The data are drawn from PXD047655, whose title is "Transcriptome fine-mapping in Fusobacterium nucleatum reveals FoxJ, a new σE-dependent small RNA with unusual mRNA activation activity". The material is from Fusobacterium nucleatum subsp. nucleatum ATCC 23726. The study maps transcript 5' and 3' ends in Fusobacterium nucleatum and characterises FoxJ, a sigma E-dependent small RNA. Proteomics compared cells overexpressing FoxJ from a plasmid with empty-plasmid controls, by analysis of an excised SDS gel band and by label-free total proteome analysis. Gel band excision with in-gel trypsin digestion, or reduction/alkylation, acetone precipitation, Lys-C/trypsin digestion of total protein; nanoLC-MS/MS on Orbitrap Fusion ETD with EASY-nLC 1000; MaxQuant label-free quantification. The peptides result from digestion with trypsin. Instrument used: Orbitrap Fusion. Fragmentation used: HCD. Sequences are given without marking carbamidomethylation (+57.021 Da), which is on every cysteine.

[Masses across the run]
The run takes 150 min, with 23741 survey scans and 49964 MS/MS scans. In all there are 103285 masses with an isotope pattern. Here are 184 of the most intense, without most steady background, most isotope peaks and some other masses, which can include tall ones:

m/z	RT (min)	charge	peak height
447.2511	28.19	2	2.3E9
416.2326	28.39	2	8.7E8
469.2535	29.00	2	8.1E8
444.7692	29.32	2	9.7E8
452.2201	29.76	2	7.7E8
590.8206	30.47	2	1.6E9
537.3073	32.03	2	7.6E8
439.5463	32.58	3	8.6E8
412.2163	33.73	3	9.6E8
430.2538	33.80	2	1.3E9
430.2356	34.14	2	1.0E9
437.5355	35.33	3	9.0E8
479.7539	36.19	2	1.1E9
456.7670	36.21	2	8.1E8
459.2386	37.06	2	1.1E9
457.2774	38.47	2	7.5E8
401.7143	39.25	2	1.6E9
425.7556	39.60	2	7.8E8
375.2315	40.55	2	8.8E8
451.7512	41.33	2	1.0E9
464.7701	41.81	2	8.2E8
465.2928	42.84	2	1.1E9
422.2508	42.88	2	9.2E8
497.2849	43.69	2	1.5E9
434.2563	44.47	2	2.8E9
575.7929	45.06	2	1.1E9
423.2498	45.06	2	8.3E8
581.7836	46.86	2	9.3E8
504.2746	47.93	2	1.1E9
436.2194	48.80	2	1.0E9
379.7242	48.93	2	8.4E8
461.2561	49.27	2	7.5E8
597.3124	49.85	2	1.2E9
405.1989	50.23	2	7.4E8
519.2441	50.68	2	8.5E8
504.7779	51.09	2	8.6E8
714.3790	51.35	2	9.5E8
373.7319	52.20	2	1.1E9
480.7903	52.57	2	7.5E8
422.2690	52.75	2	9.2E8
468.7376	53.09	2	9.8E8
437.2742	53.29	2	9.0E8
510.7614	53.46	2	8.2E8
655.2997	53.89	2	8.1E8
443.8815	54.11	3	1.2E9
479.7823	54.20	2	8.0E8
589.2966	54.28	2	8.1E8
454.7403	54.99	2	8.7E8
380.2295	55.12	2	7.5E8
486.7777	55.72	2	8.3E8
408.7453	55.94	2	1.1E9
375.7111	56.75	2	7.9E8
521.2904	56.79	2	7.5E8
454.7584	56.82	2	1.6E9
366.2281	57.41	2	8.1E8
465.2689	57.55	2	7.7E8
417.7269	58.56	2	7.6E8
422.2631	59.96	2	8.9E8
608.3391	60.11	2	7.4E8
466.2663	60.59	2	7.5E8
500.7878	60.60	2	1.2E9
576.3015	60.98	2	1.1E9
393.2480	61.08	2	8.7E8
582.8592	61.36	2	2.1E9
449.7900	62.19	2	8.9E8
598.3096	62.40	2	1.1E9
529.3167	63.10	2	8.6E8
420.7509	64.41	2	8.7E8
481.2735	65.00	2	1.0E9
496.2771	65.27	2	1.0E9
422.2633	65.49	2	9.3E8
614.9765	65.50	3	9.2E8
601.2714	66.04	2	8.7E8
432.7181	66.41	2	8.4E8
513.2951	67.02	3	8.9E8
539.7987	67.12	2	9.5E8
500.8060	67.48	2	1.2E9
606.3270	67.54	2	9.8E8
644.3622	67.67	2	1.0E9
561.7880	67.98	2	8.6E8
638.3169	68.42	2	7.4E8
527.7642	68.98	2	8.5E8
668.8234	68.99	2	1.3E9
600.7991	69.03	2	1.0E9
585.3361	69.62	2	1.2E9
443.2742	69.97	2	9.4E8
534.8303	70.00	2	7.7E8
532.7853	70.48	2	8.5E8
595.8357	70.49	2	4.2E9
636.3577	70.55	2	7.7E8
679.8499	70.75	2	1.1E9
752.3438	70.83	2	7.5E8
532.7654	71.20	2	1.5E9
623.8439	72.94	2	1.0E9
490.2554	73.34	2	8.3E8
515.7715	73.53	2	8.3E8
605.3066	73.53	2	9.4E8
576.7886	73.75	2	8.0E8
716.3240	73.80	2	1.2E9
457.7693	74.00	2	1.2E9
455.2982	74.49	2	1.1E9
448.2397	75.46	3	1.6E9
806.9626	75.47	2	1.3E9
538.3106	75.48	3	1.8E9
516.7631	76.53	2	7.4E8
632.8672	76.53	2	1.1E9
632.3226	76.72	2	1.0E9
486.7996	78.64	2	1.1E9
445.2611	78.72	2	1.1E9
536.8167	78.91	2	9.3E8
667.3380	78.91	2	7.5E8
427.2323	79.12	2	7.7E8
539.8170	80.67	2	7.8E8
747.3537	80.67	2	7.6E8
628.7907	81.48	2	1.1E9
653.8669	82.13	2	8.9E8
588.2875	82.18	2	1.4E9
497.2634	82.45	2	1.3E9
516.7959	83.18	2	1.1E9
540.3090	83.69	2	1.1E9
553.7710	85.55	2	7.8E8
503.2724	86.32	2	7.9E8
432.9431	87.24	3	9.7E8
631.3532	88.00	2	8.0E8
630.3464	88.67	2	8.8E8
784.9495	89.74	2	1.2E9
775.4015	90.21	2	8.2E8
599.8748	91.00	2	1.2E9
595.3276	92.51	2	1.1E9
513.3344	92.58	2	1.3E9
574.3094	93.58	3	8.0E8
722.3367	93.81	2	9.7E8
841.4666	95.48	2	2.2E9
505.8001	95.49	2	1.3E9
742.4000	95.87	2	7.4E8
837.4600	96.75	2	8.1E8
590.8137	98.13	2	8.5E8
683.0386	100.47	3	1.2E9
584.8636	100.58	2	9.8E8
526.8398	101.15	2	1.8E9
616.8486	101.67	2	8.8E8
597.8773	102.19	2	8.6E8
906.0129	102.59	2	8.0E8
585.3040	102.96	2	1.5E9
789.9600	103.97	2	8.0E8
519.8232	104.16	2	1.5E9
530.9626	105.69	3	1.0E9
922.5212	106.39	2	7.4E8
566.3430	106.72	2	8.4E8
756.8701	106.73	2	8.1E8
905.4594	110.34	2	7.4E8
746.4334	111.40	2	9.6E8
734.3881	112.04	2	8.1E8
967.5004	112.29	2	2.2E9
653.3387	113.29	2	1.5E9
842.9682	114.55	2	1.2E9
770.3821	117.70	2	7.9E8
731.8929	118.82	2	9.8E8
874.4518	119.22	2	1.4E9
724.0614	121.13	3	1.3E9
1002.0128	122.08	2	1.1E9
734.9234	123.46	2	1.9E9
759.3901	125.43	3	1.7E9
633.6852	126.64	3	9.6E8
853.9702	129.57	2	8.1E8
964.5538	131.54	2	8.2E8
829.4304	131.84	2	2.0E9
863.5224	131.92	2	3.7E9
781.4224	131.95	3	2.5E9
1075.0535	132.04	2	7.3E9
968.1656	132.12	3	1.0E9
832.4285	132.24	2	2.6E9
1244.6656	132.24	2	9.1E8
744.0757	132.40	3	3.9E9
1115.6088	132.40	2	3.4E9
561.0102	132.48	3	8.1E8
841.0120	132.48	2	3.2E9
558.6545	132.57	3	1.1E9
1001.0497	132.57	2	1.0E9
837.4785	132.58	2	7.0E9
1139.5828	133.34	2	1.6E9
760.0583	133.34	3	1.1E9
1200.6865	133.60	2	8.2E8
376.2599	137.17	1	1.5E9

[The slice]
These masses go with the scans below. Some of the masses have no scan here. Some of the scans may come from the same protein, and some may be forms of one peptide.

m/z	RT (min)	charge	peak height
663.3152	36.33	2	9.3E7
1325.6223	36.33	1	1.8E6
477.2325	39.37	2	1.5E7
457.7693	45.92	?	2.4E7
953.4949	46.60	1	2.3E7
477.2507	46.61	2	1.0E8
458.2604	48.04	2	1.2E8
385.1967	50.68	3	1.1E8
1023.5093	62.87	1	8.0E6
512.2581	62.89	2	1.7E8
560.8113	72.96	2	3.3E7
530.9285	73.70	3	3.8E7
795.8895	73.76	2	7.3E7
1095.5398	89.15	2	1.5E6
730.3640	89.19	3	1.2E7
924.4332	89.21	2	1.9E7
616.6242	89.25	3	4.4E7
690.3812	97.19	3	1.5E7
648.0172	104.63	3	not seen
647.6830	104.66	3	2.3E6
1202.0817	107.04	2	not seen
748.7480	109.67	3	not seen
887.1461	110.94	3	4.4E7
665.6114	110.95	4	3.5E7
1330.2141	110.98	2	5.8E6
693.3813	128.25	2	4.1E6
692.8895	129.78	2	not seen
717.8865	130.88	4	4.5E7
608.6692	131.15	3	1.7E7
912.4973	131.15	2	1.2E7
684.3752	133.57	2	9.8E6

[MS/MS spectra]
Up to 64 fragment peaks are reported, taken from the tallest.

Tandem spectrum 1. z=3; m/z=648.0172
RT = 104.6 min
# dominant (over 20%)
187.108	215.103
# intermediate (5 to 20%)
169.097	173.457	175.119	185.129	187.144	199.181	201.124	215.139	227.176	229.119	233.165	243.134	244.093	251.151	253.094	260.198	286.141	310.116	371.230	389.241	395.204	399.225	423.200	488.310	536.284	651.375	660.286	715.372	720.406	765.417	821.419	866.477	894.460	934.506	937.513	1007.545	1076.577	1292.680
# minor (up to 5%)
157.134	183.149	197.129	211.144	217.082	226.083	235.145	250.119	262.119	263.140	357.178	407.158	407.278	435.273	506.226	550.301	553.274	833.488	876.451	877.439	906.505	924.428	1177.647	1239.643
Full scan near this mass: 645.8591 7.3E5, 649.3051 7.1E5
Peak identities: 157.134 -> internal AL-CO; 185.129 -> internal AL; 187.108 -> a2+; 199.181 -> internal LI-CO; 201.124 -> internal VE-CO; 215.103 -> b2+; 215.139 -> internal IE-CO; 226.083 -> internal EN-H2O; 227.176 -> internal LI; 229.119 -> internal VE; 235.145 -> internal YV-CO; 243.134 -> internal IE; 244.093 -> internal EN; 251.151 -> internal IH; 253.094 -> internal HN[Deamidated]; 260.198 -> y2+; 263.140 -> internal YV; 286.141 -> b3+; 310.116 -> internal HN[Deamidated]G; 357.178 -> internal IEN; 371.230 -> y3-H2O+; 389.241 -> y3+; 399.225 -> b4+; 407.158 -> internal ENY; 423.200 -> internal IHN[Deamidated]G; 435.273 -> internal ALIH; 488.310 -> y4+; 506.226 -> internal ENYV; 651.375 -> y5+; 715.372 -> y12++; 765.417 -> y6+; 821.419 -> b8+; 876.451 -> y7-H2O+; 877.439 -> y7-NH3+; 894.460 -> y7+; 906.505 -> a9+; 934.506 -> b9+; 1007.545 -> y8+; 1177.647 -> y10+; 1292.680 -> y11+
Possible sequences:
1) DVALIHN[Deamidated]GIIENYVEIK isolated at M+1 [very likely]

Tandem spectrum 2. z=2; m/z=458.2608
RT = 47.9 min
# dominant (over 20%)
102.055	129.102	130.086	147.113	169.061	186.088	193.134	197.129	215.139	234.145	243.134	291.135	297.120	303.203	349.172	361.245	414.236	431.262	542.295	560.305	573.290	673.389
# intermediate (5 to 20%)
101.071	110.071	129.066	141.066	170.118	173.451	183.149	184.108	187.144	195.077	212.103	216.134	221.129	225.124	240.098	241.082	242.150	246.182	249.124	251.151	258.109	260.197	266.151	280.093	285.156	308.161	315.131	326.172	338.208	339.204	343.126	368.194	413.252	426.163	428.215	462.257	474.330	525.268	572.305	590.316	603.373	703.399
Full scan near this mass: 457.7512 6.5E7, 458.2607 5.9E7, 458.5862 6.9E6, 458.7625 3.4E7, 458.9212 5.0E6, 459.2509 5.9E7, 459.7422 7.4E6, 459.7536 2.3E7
Peak identities: 101.071 -> immonium Q; 102.055 -> a1+; 129.102 -> y1-H2O+; 130.086 -> y1-NH3+; 147.113 -> y1+; 215.139 -> a2+; 216.134 -> y4++; 225.124 -> b2-H2O+; 243.134 -> b2+; 246.182 -> y2+; 285.156 -> internal QGV; 297.120 -> internal EQG-H2O; 303.203 -> y3+; 315.131 -> internal EQG; 338.208 -> b3-H2O+; 413.252 -> y4-H2O+; 414.236 -> y4-NH3+; 428.215 -> internal LEQG; 431.262 -> y4+; 542.295 -> y5-H2O+; 560.305 -> y5+; 673.389 -> y6+
Possible sequences:
1) ELLEQGVK [near certain]
Probable second peptide in the scan: NPLQLDSK/2 at m/z 457.75, with 212.103 -> b2+; 234.145 -> y2+; 349.172 -> y3+; 462.257 -> y4+; 590.316 -> y5+; 703.399 -> y6+

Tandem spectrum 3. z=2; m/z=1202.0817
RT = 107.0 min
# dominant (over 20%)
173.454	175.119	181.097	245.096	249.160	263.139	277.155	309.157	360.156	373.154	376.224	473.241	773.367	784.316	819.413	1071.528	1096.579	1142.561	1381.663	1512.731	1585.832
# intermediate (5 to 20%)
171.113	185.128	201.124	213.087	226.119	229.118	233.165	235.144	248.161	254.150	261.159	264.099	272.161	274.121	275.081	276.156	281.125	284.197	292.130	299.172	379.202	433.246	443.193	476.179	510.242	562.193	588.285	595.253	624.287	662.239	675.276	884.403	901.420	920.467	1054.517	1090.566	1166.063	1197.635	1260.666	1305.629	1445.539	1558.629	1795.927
Peak identities: 249.160 -> a2+; 277.155 -> b2+; 292.130 -> internal YAG; 299.172 -> internal GLQ; 376.224 -> b3+; 433.246 -> internal YVVA; 588.285 -> y4+; 773.367 -> y6+; 884.403 -> y7-NH3+; 901.420 -> y7+; 1054.517 -> y9-NH3+; 1071.528 -> y9+; 1142.561 -> y10+; 1305.629 -> y11+
Possible sequences:
1) IYVVACGTAYYAGLQGQYFMK [very likely]

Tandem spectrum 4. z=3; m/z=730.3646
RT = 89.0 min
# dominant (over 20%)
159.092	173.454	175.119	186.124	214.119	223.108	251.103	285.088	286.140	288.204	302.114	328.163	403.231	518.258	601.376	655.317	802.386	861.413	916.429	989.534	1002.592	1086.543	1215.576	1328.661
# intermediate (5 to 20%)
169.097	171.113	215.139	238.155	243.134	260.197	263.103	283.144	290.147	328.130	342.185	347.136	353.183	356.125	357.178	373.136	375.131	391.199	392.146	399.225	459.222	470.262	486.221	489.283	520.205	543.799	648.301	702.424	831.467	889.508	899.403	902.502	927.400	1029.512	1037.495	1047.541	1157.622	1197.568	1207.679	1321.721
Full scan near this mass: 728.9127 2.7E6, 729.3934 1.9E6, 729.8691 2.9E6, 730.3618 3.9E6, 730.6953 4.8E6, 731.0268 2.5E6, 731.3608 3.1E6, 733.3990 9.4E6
Peak identities: 171.113 -> internal GI; 175.119 -> y1+; 186.124 -> a2+; 214.119 -> b2+; 215.139 -> internal LE-CO; 243.134 -> internal LE; 263.103 -> internal FD; 290.147 -> y2+; 328.163 -> y5++; 373.136 -> internal DEQ; 391.199 -> internal KFD; 392.146 -> internal FDE; 403.231 -> y3+; 486.221 -> internal DEQL; 489.283 -> b4+; 518.258 -> y4+; 520.205 -> internal FDEQ; 655.317 -> y5+; 802.386 -> y6+; 861.413 -> b7+; 899.403 -> y7-NH3+; 916.429 -> y7+; 1029.512 -> y8+; 1086.543 -> y9+; 1197.568 -> y10-H2O+; 1215.576 -> y10+; 1328.661 -> y11+
Possible sequences:
1) NVKFDEQLEGINFHDIDR [very likely]
Probable second peptide in the scan: WDAPSAETPLMIK/2 at m/z 729.87, with 260.197 -> y2+; 302.114 -> b2+; 601.376 -> y5+; 702.424 -> y6+; 831.467 -> y7+; 902.502 -> y8+; 989.534 -> y9+; 1157.622 -> y11+

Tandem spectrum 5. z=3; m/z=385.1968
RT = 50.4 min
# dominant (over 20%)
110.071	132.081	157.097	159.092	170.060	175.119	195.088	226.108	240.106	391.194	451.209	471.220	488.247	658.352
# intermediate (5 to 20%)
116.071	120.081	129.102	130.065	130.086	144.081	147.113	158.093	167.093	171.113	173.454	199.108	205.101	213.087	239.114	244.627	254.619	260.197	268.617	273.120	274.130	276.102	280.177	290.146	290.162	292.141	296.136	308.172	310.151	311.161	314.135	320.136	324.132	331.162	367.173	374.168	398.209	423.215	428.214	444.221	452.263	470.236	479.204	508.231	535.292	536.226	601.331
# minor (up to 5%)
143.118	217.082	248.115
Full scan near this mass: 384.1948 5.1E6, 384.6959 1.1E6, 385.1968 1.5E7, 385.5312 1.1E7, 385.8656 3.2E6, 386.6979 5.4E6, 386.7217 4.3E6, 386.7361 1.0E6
Peak identities: 110.071 -> immonium H; 143.118 -> internal GI-CO; 158.093 -> y1-NH3+; 159.092 -> immonium W; 167.093 -> internal HG-CO; 171.113 -> internal GI; 175.119 -> y1+; 195.088 -> internal HG; 199.108 -> internal PT; 217.082 -> internal TD; 239.114 -> internal TH; 244.627 -> y4++; 273.120 -> y2-NH3+; 290.146 -> y2+; 292.141 -> internal ATH-H2O; 296.136 -> internal THG; 308.172 -> internal HGI; 310.151 -> internal ATH; 314.135 -> internal PTD; 367.173 -> internal ATHG; 374.168 -> y3-NH3+; 391.194 -> y3+; 398.209 -> y7++; 470.236 -> y4-H2O+; 471.220 -> y4-NH3+; 488.247 -> y4+; 601.331 -> y5+; 658.352 -> y6+
Possible sequences:
1) WATHGIPTDR [near certain]

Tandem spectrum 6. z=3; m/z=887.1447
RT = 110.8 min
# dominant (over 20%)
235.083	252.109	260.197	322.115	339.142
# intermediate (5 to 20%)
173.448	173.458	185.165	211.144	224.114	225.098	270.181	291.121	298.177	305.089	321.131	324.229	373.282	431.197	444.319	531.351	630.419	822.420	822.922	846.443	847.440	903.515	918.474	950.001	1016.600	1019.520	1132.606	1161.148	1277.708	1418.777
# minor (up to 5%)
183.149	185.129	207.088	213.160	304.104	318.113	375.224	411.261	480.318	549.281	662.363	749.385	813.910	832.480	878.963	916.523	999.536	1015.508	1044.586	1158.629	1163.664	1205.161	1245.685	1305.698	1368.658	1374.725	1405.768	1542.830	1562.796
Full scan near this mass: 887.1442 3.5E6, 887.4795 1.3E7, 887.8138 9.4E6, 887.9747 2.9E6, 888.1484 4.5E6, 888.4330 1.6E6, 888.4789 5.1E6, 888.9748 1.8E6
Peak identities: 183.149 -> internal PL-CO; 185.129 -> internal IA; 185.165 -> internal IV-CO; 207.088 -> internal HS-H2O; 211.144 -> internal PL; 213.160 -> internal IV; 224.114 -> a2+; 225.098 -> internal HS; 235.083 -> b2-NH3+; 252.109 -> b2+; 260.197 -> y2+; 270.181 -> internal IVG; 298.177 -> internal SPL; 321.131 -> b3-H2O+; 322.115 -> b3-NH3+; 324.229 -> internal PLI; 339.142 -> b3+; 373.282 -> y3+; 411.261 -> internal SPLI; 444.319 -> y4+; 480.318 -> internal PLIVG; 531.351 -> y5+; 549.281 -> b5+; 630.419 -> y6+; 662.363 -> b6+; 813.910 -> b15-NH3++; 822.420 -> b15++; 822.922 -> b15++ isotope; 832.480 -> y8+; 878.963 -> b16++; 903.515 -> y9+; 950.001 -> y18++; 999.536 -> y19++; 1015.508 -> b19++; 1016.600 -> y10+; 1161.148 -> y22++; 1163.664 -> y11+; 1277.708 -> y12+; 1405.768 -> y13+; 1542.830 -> y14+
Possible sequences:
1) NHSPLIVGLGEHQNFIASDVSAILK [near certain]

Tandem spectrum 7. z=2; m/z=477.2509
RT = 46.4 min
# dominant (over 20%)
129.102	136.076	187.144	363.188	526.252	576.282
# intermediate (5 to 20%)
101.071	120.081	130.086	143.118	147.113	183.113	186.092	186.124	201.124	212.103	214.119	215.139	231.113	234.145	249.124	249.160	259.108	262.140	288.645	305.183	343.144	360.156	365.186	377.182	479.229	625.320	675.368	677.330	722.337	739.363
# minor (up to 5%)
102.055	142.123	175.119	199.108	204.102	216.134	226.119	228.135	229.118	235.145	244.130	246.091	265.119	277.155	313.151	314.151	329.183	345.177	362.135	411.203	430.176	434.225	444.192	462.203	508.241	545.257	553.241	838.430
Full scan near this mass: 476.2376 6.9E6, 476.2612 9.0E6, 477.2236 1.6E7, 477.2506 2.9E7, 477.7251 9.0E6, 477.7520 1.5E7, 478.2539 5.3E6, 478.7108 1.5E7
Peak identities: 129.102 -> y1-H2O+; 130.086 -> y1-NH3+; 136.076 -> immonium Y; 147.113 -> y1+; 186.124 -> internal NV-CO; 187.144 -> a2+; 214.119 -> internal NV; 215.139 -> b2+; 228.135 -> internal LN; 244.130 -> y2-H2O+; 262.140 -> y2+; 265.119 -> internal YT; 329.183 -> b3+; 345.177 -> y3-H2O+; 363.188 -> y3+; 377.182 -> internal NVY; 508.241 -> y4-H2O+; 526.252 -> y4+; 625.320 -> y5+; 722.337 -> y6-NH3+; 739.363 -> y6+
Possible sequences:
1) TLNVYTDK [near certain]

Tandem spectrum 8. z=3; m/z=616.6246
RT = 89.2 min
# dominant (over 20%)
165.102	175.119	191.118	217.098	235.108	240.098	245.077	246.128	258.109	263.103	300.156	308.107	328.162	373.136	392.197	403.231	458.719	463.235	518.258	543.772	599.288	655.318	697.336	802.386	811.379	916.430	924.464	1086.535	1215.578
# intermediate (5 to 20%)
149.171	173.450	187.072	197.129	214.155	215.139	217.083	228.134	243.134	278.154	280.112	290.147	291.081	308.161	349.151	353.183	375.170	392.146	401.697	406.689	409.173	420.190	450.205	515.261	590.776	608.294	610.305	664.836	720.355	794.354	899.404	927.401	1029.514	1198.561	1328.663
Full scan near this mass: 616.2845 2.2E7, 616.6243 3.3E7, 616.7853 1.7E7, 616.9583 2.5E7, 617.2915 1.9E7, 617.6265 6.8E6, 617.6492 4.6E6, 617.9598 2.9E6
Compared with scan 4, the neutral mass is about 341.22 Da lighter. Shared peaks include scan 4's y5+, y5++, y6+, y7+, y8+, y9+, y10+ and y11+.
Peak identities: 175.119 -> y1+; 187.072 -> internal EG; 215.139 -> internal LE-CO; 217.083 -> internal DE-CO; 228.134 -> internal IN; 235.108 -> a2+; 240.098 -> internal EQ-H2O; 243.134 -> internal LE; 245.077 -> internal DE; 258.109 -> internal EQ; 263.103 -> b2+; 290.147 -> y2+; 300.156 -> internal LEG; 328.162 -> y5++; 373.136 -> internal DEQ; 392.146 -> b3+; 401.697 -> y6++; 403.231 -> y3+; 450.205 -> y7-NH3++; 458.719 -> y7++; 515.261 -> y8++; 518.258 -> y4+; 543.772 -> y9++; 599.288 -> y10-H2O++; 608.294 -> y10++; 655.318 -> y5+; 664.836 -> y11++; 720.355 -> y12-NH3++; 802.386 -> y6+; 899.404 -> y7-NH3+; 916.430 -> y7+; 1029.514 -> y8+; 1086.535 -> y9+; 1198.561 -> y10-NH3+; 1215.578 -> y10+; 1328.663 -> y11+
Possible sequences:
1) FDEQLEGINFHDIDR [near certain]

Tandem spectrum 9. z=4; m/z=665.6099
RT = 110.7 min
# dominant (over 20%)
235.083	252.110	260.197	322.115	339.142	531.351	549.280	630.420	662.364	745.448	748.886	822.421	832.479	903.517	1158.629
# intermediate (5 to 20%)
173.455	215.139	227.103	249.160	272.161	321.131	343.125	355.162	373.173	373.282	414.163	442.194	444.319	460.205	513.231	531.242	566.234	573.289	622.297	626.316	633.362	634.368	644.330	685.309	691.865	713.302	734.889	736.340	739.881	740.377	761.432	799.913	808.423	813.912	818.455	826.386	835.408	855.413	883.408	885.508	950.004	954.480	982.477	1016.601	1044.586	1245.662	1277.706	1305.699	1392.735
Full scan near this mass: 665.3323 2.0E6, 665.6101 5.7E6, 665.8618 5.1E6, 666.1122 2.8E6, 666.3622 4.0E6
The same neutral mass as scan 6, in a different charge state and at about the same time. Recurring here: scan 6's y4+, y5+, y6+, y8+, y9+, y10+, y12+ and y18++.
Peak identities: 235.083 -> b2-NH3+; 252.110 -> b2+; 260.197 -> y2+; 272.161 -> internal IAS; 321.131 -> b3-H2O+; 322.115 -> b3-NH3+; 339.142 -> b3+; 373.173 -> internal ASDV; 373.282 -> y3+; 444.319 -> y4+; 531.351 -> y5+; 549.280 -> b5+; 630.420 -> y6+; 634.368 -> a6+; 662.364 -> b6+; 691.865 -> b13++; 739.881 -> b14-H2O++; 740.377 -> b14-NH3++; 745.448 -> y7+; 748.886 -> b14++; 761.432 -> b7+; 813.912 -> b15-NH3++; 818.455 -> b8+; 822.421 -> b15++; 832.479 -> y8+; 885.508 -> y9-H2O+; 903.517 -> y9+; 950.004 -> y18++; 1016.601 -> y10+; 1277.706 -> y12+
Possible sequences:
1) NHSPLIVGLGEHQNFIASDVSAILK [near certain]

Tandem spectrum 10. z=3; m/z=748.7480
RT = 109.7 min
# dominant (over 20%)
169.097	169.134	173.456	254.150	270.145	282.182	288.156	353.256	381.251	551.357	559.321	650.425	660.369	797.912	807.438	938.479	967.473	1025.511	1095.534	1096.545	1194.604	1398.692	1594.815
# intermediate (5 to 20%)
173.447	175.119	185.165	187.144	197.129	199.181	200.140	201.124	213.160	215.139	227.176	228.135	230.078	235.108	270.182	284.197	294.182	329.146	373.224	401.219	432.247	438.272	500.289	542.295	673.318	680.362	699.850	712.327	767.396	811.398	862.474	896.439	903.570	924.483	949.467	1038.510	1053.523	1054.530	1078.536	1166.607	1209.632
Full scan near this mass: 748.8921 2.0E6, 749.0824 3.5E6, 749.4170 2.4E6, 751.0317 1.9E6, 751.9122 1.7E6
Peak identities: no assignments
Possible sequences: unknown

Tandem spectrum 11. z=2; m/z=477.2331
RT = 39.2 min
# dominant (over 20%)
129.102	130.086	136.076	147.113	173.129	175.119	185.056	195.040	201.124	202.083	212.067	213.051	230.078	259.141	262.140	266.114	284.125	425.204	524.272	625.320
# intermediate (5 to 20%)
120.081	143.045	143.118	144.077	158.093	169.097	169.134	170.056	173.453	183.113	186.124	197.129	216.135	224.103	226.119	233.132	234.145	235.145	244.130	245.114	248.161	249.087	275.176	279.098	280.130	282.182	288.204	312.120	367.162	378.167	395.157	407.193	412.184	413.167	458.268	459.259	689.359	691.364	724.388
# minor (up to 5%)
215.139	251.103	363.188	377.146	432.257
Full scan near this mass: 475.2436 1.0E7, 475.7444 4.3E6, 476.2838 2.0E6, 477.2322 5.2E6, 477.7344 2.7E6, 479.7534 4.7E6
Peak identities: 129.102 -> y1-H2O+; 130.086 -> y1-NH3+; 136.076 -> immonium Y; 147.113 -> y1+; 173.129 -> internal VT-CO; 183.113 -> internal VT-H2O; 201.124 -> internal VT; 202.083 -> a2+; 212.067 -> b2-H2O+; 213.051 -> b2-NH3+; 230.078 -> b2+; 244.130 -> y2-H2O+; 245.114 -> y2-NH3+; 251.103 -> internal YD-CO; 262.140 -> y2+; 279.098 -> internal YD; 312.120 -> b3-NH3+; 378.167 -> internal VYD; 407.193 -> y3-H2O+; 412.184 -> b4-H2O+; 413.167 -> b4-NH3+; 425.204 -> y3+; 524.272 -> y4+; 625.320 -> y5+; 724.388 -> y6+
Possible sequences:
1) DNVTVYDK [near certain]

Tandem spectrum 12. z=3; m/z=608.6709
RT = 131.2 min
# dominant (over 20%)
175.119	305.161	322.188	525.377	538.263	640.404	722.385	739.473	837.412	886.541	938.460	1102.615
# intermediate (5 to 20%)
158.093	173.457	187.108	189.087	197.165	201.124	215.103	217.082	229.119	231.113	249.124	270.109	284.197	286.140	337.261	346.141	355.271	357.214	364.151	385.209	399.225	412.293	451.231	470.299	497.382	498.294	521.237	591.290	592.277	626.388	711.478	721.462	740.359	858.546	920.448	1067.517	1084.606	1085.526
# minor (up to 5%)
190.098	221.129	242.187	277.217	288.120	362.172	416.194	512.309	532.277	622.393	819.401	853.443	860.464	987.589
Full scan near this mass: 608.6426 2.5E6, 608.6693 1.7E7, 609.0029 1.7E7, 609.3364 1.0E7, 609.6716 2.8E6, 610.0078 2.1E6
Peak identities: 158.093 -> y1-NH3+; 175.119 -> y1+; 187.108 -> internal DV-CO; 189.087 -> internal TD-CO; 201.124 -> internal ID-CO; 215.103 -> internal DV; 217.082 -> internal TD; 221.129 -> internal FT-CO; 229.119 -> internal ID; 231.113 -> internal FT-H2O; 242.187 -> b2+; 249.124 -> internal FT; 270.109 -> internal ASE-H2O; 284.197 -> internal LLG; 286.140 -> internal GID; 288.120 -> internal ASE; 305.161 -> y2-NH3+; 322.188 -> y2+; 337.261 -> b3-H2O+; 346.141 -> internal FTD-H2O; 355.271 -> b3+; 362.172 -> internal DVF; 364.151 -> internal FTD; 385.209 -> internal GIDV; 399.225 -> internal LGID; 412.293 -> b4+; 451.231 -> y3+; 497.382 -> a5+; 521.237 -> y4-NH3+; 525.377 -> b5+; 538.263 -> y4+; 591.290 -> y5-H2O+; 592.277 -> y5-NH3+; 622.393 -> b6-H2O+; 640.404 -> b6+; 711.478 -> a7+; 721.462 -> b7-H2O+; 722.385 -> y6+; 739.473 -> b7+; 819.401 -> y7-H2O+; 837.412 -> y7+; 858.546 -> a8+; 886.541 -> b8+; 920.448 -> y8-H2O+; 938.460 -> y8+; 987.589 -> b9+; 1067.517 -> y9-H2O+; 1084.606 -> b10-H2O+; 1085.526 -> y9+; 1102.615 -> b10+
Possible sequences:
1) KLLGIDVFTDIASEFR [near certain]

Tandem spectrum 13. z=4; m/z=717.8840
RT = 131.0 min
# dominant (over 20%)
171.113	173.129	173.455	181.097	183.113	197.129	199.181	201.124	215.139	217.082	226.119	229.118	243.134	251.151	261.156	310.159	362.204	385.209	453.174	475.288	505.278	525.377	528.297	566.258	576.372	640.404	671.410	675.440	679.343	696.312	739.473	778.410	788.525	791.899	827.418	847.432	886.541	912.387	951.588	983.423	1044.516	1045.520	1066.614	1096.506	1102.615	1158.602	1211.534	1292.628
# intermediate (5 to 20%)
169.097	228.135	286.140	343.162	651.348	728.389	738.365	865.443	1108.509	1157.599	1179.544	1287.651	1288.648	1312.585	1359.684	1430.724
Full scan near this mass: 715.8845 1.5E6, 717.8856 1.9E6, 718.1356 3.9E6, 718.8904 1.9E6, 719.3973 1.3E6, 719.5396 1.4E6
Relative to scan 12, the neutral mass is about 1044.52 Da heavier. Recurring here: scan 12's b5+, b6+, b7+, b8+ and b10+.
Peak identities: 261.156 -> y2+; 286.140 -> internal GID; 362.204 -> y3+; 385.209 -> y7-NH3++; 475.288 -> y4+; 525.377 -> b5+; 640.404 -> b6+; 671.410 -> y6+; 739.473 -> b7+; 791.899 -> y13++; 827.418 -> y14++; 886.541 -> b8+; 1102.615 -> b10+
Possible sequences:
1) KLLGIDVFTDIASEFRYNDPVITNK [very likely]

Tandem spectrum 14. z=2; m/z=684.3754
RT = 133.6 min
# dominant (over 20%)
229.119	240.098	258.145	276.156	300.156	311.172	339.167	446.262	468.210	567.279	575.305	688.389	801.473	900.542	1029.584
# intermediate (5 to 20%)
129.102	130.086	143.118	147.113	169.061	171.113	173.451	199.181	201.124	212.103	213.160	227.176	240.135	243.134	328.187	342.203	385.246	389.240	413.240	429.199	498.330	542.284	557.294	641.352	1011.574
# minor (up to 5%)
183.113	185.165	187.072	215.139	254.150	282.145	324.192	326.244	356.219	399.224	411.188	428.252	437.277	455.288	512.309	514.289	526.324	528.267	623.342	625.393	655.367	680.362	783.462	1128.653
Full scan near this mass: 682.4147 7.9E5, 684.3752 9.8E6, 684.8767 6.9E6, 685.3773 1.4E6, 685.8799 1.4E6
Peak identities: 129.102 -> y1-H2O+; 130.086 -> y1-NH3+; 143.118 -> internal AV-CO; 147.113 -> y1+; 169.061 -> b2+; 171.113 -> internal AV; 185.165 -> internal VL-CO; 187.072 -> internal EG; 199.181 -> internal LL-CO; 201.124 -> internal VE-CO; 212.103 -> a3+; 213.160 -> internal VL; 215.139 -> internal LE-CO; 227.176 -> internal LL; 229.119 -> internal VE; 240.098 -> b3+; 243.134 -> internal LE; 258.145 -> y2-H2O+; 276.156 -> y2+; 282.145 -> internal AVE-H2O; 300.156 -> internal AVE; 311.172 -> a4+; 324.192 -> internal EVL-H2O; 326.244 -> internal VLL; 328.187 -> internal VEV; 339.167 -> b4+; 342.203 -> internal EVL; 356.219 -> internal LLE; 389.240 -> y3+; 399.224 -> internal AVEV; 413.240 -> internal LLEG; 428.252 -> y4-H2O+; 429.199 -> internal EGLE; 446.262 -> y4+; 455.288 -> internal EVLL; 468.210 -> b5+; 557.294 -> y5-H2O+; 567.279 -> b6+; 575.305 -> y5+; 680.362 -> b7+; 688.389 -> y6+; 783.462 -> y7-H2O+; 801.473 -> y7+; 900.542 -> y8+; 1011.574 -> y9-H2O+; 1029.584 -> y9+; 1128.653 -> y10+
Possible sequences:
1) AN[Ammonia-loss]AVEVLLEGLEK [likely]

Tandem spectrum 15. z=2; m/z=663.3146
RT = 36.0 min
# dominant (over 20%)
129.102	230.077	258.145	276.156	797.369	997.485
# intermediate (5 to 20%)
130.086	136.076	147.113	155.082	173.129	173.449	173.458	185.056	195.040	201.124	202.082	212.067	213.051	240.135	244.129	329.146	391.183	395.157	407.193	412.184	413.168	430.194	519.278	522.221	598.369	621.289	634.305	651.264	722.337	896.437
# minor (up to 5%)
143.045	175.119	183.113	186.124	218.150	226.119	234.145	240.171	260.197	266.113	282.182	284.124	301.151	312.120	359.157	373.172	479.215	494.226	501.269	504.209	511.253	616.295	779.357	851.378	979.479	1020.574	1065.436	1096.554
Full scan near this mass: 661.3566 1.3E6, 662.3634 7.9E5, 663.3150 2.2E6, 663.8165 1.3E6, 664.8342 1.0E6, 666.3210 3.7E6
Against scan 11, the neutral mass is about 372.16 Da heavier. The peaks in common include scan 11's b2+ and y1+. Moved by the same mass: that scan's y2+ to 634.305 (y5+ here), y3+ to 797.369 (y6+ here), y4+ to 896.437 (y7+ here), y5+ to 997.485 (y8+ here), y6+ to 1096.554 (y9+ here).
Peak identities: 129.102 -> y1-H2O+; 130.086 -> y1-NH3+; 136.076 -> immonium Y; 147.113 -> y1+; 173.129 -> internal VT-CO; 183.113 -> internal VT-H2O; 201.124 -> internal VT; 202.082 -> a2+; 212.067 -> b2-H2O+; 213.051 -> b2-NH3+; 230.077 -> b2+; 244.129 -> internal DK; 258.145 -> y2-H2O+; 276.156 -> y2+; 301.151 -> a3+; 312.120 -> b3-NH3+; 329.146 -> b3+; 359.157 -> internal DKD; 373.172 -> y3-H2O+; 391.183 -> y3+; 407.193 -> internal YDK; 412.184 -> b4-H2O+; 413.168 -> b4-NH3+; 430.194 -> b4+; 479.215 -> internal TVYD; 501.269 -> y4-H2O+; 511.253 -> b5-H2O+; 519.278 -> y4+; 522.221 -> internal YDKD; 616.295 -> y5-H2O+; 634.305 -> y5+; 779.357 -> y6-H2O+; 797.369 -> y6+; 896.437 -> y7+; 979.479 -> y8-H2O+; 997.485 -> y8+; 1096.554 -> y9+
Possible sequences:
1) DNVTVYDKDEK [near certain]

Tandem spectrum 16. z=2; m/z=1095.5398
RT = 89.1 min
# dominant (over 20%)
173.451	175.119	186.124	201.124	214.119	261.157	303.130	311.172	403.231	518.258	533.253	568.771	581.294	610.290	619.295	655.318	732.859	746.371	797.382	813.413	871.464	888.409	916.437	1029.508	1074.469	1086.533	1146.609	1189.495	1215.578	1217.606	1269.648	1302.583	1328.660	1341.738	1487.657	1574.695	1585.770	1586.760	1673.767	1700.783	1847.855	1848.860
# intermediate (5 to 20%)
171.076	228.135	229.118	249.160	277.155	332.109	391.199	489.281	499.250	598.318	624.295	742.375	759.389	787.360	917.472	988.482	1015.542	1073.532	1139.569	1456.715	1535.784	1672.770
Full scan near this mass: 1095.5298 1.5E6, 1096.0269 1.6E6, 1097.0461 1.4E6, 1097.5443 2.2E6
Peak identities: 175.119 -> y1+; 186.124 -> a2+; 214.119 -> b2+; 391.199 -> internal KFD; 403.231 -> y3+; 489.281 -> b4+; 518.258 -> y4+; 655.318 -> y5+; 916.437 -> y7+; 988.482 -> y16++; 1029.508 -> y8+; 1086.533 -> y9+; 1215.578 -> y10+; 1328.660 -> y11+; 1456.715 -> y12+; 1585.770 -> y13+; 1586.760 -> y13+ isotope; 1700.783 -> y14+; 1847.855 -> y15+; 1848.860 -> y15+ isotope
Possible sequences:
1) NVKFDEQLEGINFHDIDR isolated at M+1 [near certain]

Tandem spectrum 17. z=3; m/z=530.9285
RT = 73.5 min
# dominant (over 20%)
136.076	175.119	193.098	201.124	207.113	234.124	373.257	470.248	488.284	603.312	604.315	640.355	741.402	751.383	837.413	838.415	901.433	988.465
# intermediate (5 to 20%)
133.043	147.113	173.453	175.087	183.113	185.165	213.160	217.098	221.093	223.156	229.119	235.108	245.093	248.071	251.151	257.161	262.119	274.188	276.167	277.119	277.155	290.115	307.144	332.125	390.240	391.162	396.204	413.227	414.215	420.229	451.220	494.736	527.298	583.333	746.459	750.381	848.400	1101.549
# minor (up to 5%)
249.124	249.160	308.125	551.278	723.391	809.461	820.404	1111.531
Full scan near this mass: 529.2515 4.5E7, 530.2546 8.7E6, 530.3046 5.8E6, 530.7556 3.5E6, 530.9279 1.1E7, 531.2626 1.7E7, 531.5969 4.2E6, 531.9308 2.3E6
Peak identities: 133.043 -> immonium C(cam); 175.119 -> y1+; 234.124 -> a2+; 245.093 -> b2-NH3+; 262.119 -> b2+; 276.167 -> y2+; 391.162 -> b3+; 396.204 -> y3-NH3+; 413.227 -> y3+; 451.220 -> y8++; 470.248 -> y4+; 494.736 -> y9++; 551.278 -> y10++; 583.333 -> y5+; 603.312 -> b5+; 640.355 -> y6+; 723.391 -> y7-H2O+; 741.402 -> y7+; 901.433 -> y8+; 988.465 -> y9+; 1101.549 -> y10+
Possible sequences:
1) NFEVLSCTGIGHTR [near certain]
Probable second peptide in the scan: HLYIILCK/2 at m/z 530.31, with 147.113 -> y1+; 251.151 -> b2+; 307.144 -> y2+; 414.215 -> b3+; 420.229 -> y3+; 527.298 -> b4+; 809.461 -> y6+

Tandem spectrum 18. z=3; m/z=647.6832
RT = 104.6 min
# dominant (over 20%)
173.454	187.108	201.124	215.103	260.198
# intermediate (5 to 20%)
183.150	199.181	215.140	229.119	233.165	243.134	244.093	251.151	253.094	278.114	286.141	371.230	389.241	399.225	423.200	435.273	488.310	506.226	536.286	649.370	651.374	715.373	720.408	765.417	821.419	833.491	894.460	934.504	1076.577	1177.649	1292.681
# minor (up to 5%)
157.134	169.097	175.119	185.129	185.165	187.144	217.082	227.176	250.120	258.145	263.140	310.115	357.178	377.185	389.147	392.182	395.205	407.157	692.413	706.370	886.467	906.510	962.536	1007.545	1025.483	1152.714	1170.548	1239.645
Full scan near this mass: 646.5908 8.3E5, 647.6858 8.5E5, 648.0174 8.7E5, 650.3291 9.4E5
Peak identities: 157.134 -> internal AL-CO; 185.129 -> internal AL; 187.108 -> a2+; 199.181 -> internal LI-CO; 201.124 -> internal VE-CO; 215.103 -> b2+; 215.140 -> internal IE-CO; 227.176 -> internal LI; 229.119 -> internal VE; 243.134 -> internal IE; 244.093 -> internal EN; 250.120 -> internal NY-CO; 251.151 -> internal IH; 253.094 -> internal HN[Deamidated]; 258.145 -> a3+; 260.198 -> y2+; 263.140 -> internal YV; 278.114 -> internal NY; 286.141 -> b3+; 310.115 -> internal HN[Deamidated]G; 357.178 -> internal IEN; 371.230 -> y3-H2O+; 377.185 -> internal NYV; 389.147 -> internal ENY-H2O; 389.241 -> y3+; 392.182 -> internal YVE; 399.225 -> b4+; 407.157 -> internal ENY; 423.200 -> internal IHN[Deamidated]G; 435.273 -> internal ALIH; 488.310 -> y4+; 506.226 -> internal ENYV; 649.370 -> b6+; 651.374 -> y5+; 706.370 -> y12-H2O++; 715.373 -> y12++; 765.417 -> y6+; 821.419 -> b8+; 894.460 -> y7+; 906.510 -> a9+; 934.504 -> b9+; 1007.545 -> y8+; 1177.649 -> y10+; 1292.681 -> y11+
Possible sequences:
1) DVALIHN[Deamidated]GIIENYVEIK [near certain]

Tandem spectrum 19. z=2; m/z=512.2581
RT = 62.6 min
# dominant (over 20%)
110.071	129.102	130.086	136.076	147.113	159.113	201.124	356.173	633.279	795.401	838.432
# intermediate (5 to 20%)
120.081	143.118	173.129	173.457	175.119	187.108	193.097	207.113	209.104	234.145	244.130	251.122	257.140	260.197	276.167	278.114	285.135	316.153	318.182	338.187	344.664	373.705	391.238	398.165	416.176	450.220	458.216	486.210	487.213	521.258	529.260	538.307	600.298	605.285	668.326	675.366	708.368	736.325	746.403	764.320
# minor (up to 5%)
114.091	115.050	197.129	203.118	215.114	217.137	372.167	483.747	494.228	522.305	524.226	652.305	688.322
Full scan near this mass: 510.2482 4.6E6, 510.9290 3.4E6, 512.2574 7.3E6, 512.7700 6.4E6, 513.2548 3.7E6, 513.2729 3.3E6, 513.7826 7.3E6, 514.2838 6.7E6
Peak identities: 110.071 -> immonium H; 115.050 -> b2+; 120.081 -> immonium F; 129.102 -> y1-H2O+; 130.086 -> y1-NH3+; 136.076 -> immonium Y; 147.113 -> y1+; 209.104 -> internal AH; 257.140 -> internal HF-CO; 260.197 -> y2+; 278.114 -> b3+; 285.135 -> internal HF; 338.187 -> y5++; 356.173 -> internal AHF; 372.167 -> internal YAH; 373.705 -> y6++; 391.238 -> y3+; 416.176 -> internal HFM; 458.216 -> a5+; 483.747 -> y8++; 486.210 -> b5+; 487.213 -> internal AHFM; 529.260 -> internal HFMI; 538.307 -> y4+; 605.285 -> a6+; 633.279 -> b6+; 675.366 -> y5+; 736.325 -> a7+; 746.403 -> y6+; 764.320 -> b7+
Possible sequences:
1) GGYAHFMIK [near certain]

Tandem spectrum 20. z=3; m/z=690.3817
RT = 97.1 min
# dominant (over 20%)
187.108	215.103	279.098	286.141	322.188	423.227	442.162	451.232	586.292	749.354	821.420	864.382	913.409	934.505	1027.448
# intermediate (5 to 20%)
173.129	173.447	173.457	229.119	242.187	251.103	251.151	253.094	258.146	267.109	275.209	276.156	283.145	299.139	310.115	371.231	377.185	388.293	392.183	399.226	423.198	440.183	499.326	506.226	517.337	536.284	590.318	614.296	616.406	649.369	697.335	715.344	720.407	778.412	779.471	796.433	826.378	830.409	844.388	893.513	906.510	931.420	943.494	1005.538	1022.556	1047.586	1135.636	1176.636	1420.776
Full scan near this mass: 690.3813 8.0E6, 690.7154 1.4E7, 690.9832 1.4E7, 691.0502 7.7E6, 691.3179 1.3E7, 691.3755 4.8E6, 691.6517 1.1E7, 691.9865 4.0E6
Relative to scan 18, the neutral mass is about 128.10 Da heavier. Shared peaks include scan 18's b2+, b3+, b4+, b6+, b8+ and b9+. Shifted by that mass: that scan's y2+ to 388.293 (y3+ here), y3+ to 517.337 (y4+ here), y4+ to 616.406 (y5+ here), y5+ to 779.471 (y6+ here), y6+ to 893.513 (y7+ here).
Peak identities: 187.108 -> a2+; 215.103 -> b2+; 229.119 -> internal VE; 242.187 -> internal IK; 251.151 -> internal IH; 253.094 -> internal HN[Deamidated]; 258.146 -> a3+; 275.209 -> y2+; 286.141 -> b3+; 310.115 -> internal HN[Deamidated]G; 371.231 -> a4+; 377.185 -> internal NYV; 388.293 -> y3+; 392.183 -> internal YVE; 399.226 -> b4+; 423.198 -> internal IHN[Deamidated]G; 499.326 -> y4-H2O+; 506.226 -> internal ENYV; 517.337 -> y4+; 616.406 -> y5+; 649.369 -> b6+; 779.471 -> y6+; 821.420 -> b8+; 893.513 -> y7+; 906.510 -> a9+; 934.505 -> b9+; 1005.538 -> y8-NH3+; 1022.556 -> y8+; 1047.586 -> b10+; 1135.636 -> y9+; 1176.636 -> b11+; 1420.776 -> y12+
Possible sequences:
1) DVALIHN[Deamidated]GIIENYVEIKK [very likely]

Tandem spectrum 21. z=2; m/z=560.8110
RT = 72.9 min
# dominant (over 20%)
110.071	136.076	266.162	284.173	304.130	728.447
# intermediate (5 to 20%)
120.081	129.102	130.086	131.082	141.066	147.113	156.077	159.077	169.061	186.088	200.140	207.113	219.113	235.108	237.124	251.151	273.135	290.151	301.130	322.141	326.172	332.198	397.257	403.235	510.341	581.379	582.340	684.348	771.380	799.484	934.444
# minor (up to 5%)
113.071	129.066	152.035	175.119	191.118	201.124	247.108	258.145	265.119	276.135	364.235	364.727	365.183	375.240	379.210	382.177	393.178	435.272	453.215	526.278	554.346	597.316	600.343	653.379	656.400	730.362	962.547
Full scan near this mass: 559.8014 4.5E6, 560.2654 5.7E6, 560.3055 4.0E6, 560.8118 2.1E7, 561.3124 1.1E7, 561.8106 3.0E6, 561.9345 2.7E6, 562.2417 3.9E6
Peak identities: 110.071 -> immonium H; 120.081 -> immonium F; 129.102 -> y1-H2O+; 130.086 -> y1-NH3+; 131.082 -> a2+; 136.076 -> immonium Y; 141.066 -> b2-H2O+; 147.113 -> y1+; 159.077 -> b2+; 191.118 -> internal AF-CO; 207.113 -> internal YA-CO; 219.113 -> internal AF; 235.108 -> internal YA; 237.124 -> internal TY-CO; 247.108 -> internal TY-H2O; 251.151 -> internal IH; 265.119 -> internal TY; 266.162 -> y2-H2O+; 284.173 -> y2+; 290.151 -> internal AFA; 304.130 -> b3-H2O+; 322.141 -> b3+; 332.198 -> internal FAI; 364.235 -> internal IIH; 364.727 -> y6++; 365.183 -> a4+; 382.177 -> internal YAF; 393.178 -> b4+; 397.257 -> y3+; 403.235 -> internal AFAI; 435.272 -> internal AIIH; 453.215 -> internal YAFA; 510.341 -> y4+; 581.379 -> y5+; 728.447 -> y6+; 799.484 -> y7+; 962.547 -> y8+
Possible sequences:
1) GTYAFAIIHK [near certain]
Probable second peptide in the scan: GQYSSAFGFR/2 at m/z 560.26, with 175.119 -> y1+; 186.088 -> b2+; 379.210 -> y3+; 526.278 -> y4+; 597.316 -> y5+; 684.348 -> y6+; 771.380 -> y7+; 934.444 -> y8+

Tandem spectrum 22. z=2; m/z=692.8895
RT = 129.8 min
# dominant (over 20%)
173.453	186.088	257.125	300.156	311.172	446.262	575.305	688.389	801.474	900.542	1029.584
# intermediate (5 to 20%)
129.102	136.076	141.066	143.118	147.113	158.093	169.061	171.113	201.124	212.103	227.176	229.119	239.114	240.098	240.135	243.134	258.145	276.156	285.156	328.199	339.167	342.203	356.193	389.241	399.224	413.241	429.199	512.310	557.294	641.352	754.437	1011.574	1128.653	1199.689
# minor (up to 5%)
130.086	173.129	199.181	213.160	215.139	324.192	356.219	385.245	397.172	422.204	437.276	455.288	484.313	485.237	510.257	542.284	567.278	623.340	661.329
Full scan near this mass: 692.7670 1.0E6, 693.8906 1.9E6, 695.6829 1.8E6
Peak identities: 129.102 -> y1-H2O+; 130.086 -> y1-NH3+; 143.118 -> internal AV-CO; 147.113 -> y1+; 158.093 -> a2+; 169.061 -> b2-NH3+; 171.113 -> internal AV; 186.088 -> b2+; 199.181 -> internal LL-CO; 201.124 -> internal VE-CO; 213.160 -> internal VL; 215.139 -> internal LE-CO; 227.176 -> internal LL; 229.119 -> internal VE; 239.114 -> b3-H2O+; 240.098 -> b3-NH3+; 243.134 -> internal LE; 257.125 -> b3+; 258.145 -> y2-H2O+; 276.156 -> y2+; 285.156 -> internal NAV; 300.156 -> internal AVE; 324.192 -> internal EVL-H2O; 328.199 -> a4+; 339.167 -> b4-NH3+; 342.203 -> internal EVL; 356.193 -> b4+; 356.219 -> internal LLE; 389.241 -> y3+; 399.224 -> internal AVEV; 413.241 -> internal LLEG; 429.199 -> internal EGLE; 446.262 -> y4+; 455.288 -> internal EVLL; 485.237 -> b5+; 557.294 -> y5-H2O+; 567.278 -> b6-NH3+; 575.305 -> y5+; 688.389 -> y6+; 801.474 -> y7+; 900.542 -> y8+; 1011.574 -> y9-H2O+; 1029.584 -> y9+; 1128.653 -> y10+; 1199.689 -> y11+
Possible sequences:
1) ANAVEVLLEGLEK [near certain]

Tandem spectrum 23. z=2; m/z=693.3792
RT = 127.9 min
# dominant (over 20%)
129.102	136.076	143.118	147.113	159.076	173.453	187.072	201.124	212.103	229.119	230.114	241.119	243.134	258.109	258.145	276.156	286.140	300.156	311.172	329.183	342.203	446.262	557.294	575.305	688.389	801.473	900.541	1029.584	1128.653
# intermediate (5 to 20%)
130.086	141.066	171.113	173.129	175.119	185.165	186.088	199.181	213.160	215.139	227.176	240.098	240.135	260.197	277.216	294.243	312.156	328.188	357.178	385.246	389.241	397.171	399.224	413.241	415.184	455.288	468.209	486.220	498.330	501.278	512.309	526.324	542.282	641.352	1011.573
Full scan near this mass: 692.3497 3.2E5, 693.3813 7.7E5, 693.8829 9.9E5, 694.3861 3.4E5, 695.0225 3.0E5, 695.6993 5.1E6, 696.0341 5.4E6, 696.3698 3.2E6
Relative to scan 22, this peptide measures about 0.98 Da heavier. Recurring here: scan 22's y3+, y4+, y5+, y6+, y7+, y8+, y9+ and y10+. Shifted by that mass: that scan's b2+ to 187.072, b3+ to 258.109, b4+ to 357.178, b5+ to 486.220.
Peak identities: 129.102 -> y1-H2O+; 130.086 -> y1-NH3+; 143.118 -> internal AV-CO; 147.113 -> y1+; 159.076 -> a2+; 171.113 -> internal AV; 185.165 -> internal VL-CO; 187.072 -> b2+; 199.181 -> internal LL-CO; 201.124 -> internal VE-CO; 213.160 -> internal VL; 215.139 -> internal LE-CO; 227.176 -> internal LL; 229.119 -> internal VE; 230.114 -> a3+; 240.098 -> b3-H2O+; 243.134 -> internal LE; 258.109 -> b3+; 258.145 -> y2-H2O+; 276.156 -> y2+; 286.140 -> internal N[Deamidated]AV; 300.156 -> internal AVE; 328.188 -> internal VEV; 329.183 -> a4+; 342.203 -> internal EVL; 357.178 -> b4+; 389.241 -> y3+; 399.224 -> internal AVEV; 413.241 -> internal LLEG; 415.184 -> internal N[Deamidated]AVE; 446.262 -> y4+; 455.288 -> internal EVLL; 468.209 -> b5-H2O+; 486.220 -> b5+; 557.294 -> y5-H2O+; 575.305 -> y5+; 688.389 -> y6+; 801.473 -> y7+; 900.541 -> y8+; 1011.573 -> y9-H2O+; 1029.584 -> y9+; 1128.653 -> y10+
Possible sequences:
1) AN[Deamidated]AVEVLLEGLEK [near certain]

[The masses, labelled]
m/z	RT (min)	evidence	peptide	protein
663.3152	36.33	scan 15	DNVTVYDKDEK	glmS
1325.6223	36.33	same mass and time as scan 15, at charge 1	DNVTVYDKDEK	glmS
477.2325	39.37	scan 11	DNVTVYDK	glmS
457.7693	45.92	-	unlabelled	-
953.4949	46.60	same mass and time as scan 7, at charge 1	TLNVYTDK	glmS
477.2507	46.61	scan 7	TLNVYTDK	glmS
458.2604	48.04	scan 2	ELLEQGVK	glmS
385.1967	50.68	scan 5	WATHGIPTDR	glmS
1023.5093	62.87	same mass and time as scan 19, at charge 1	GGYAHFMIK	glmS
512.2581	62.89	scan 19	GGYAHFMIK	glmS
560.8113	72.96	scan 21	GTYAFAIIHK	glmS
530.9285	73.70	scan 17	NFEVLSCTGIGHTR	glmS
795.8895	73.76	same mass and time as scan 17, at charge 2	NFEVLSCTGIGHTR	glmS
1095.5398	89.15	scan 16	NVKFDEQLEGINFHDIDR isolated at M+1	glmS
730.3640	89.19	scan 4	NVKFDEQLEGINFHDIDR	glmS
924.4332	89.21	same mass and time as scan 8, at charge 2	FDEQLEGINFHDIDR	glmS
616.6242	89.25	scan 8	FDEQLEGINFHDIDR	glmS
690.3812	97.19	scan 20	DVALIHN[Deamidated]GIIENYVEIKK	glmS
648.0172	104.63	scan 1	DVALIHN[Deamidated]GIIENYVEIK isolated at M+1	glmS
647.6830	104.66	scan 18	DVALIHN[Deamidated]GIIENYVEIK	glmS
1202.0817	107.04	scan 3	IYVVACGTAYYAGLQGQYFMK	a variant or close relative of glmS
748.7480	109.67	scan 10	unlabelled	-
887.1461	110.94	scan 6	NHSPLIVGLGEHQNFIASDVSAILK	glmS
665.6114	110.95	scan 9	NHSPLIVGLGEHQNFIASDVSAILK	glmS
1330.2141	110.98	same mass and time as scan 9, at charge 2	NHSPLIVGLGEHQNFIASDVSAILK	glmS
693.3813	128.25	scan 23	AN[Deamidated]AVEVLLEGLEK	glmS
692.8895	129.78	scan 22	ANAVEVLLEGLEK	glmS
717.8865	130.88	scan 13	KLLGIDVFTDIASEFRYNDPVITNK	glmS
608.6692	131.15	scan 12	KLLGIDVFTDIASEFR	glmS
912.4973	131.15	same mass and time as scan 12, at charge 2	KLLGIDVFTDIASEFR	glmS
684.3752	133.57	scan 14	AN[Ammonia-loss]AVEVLLEGLEK (uncertain)	glmS, if the peptide is right

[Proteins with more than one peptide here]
- Scans 1, 2, 3, 4, 5, 6, 7, 8, 9, 11, 12, 13, 15, 16, 17, 18, 19, 20, 21, 22 and 23: 17 peptides of Glutamine--fructose-6-phosphate aminotransferase [isomerizing] (glmS, Q8RG65) or of its close relatives. Scan 14 may belong here too.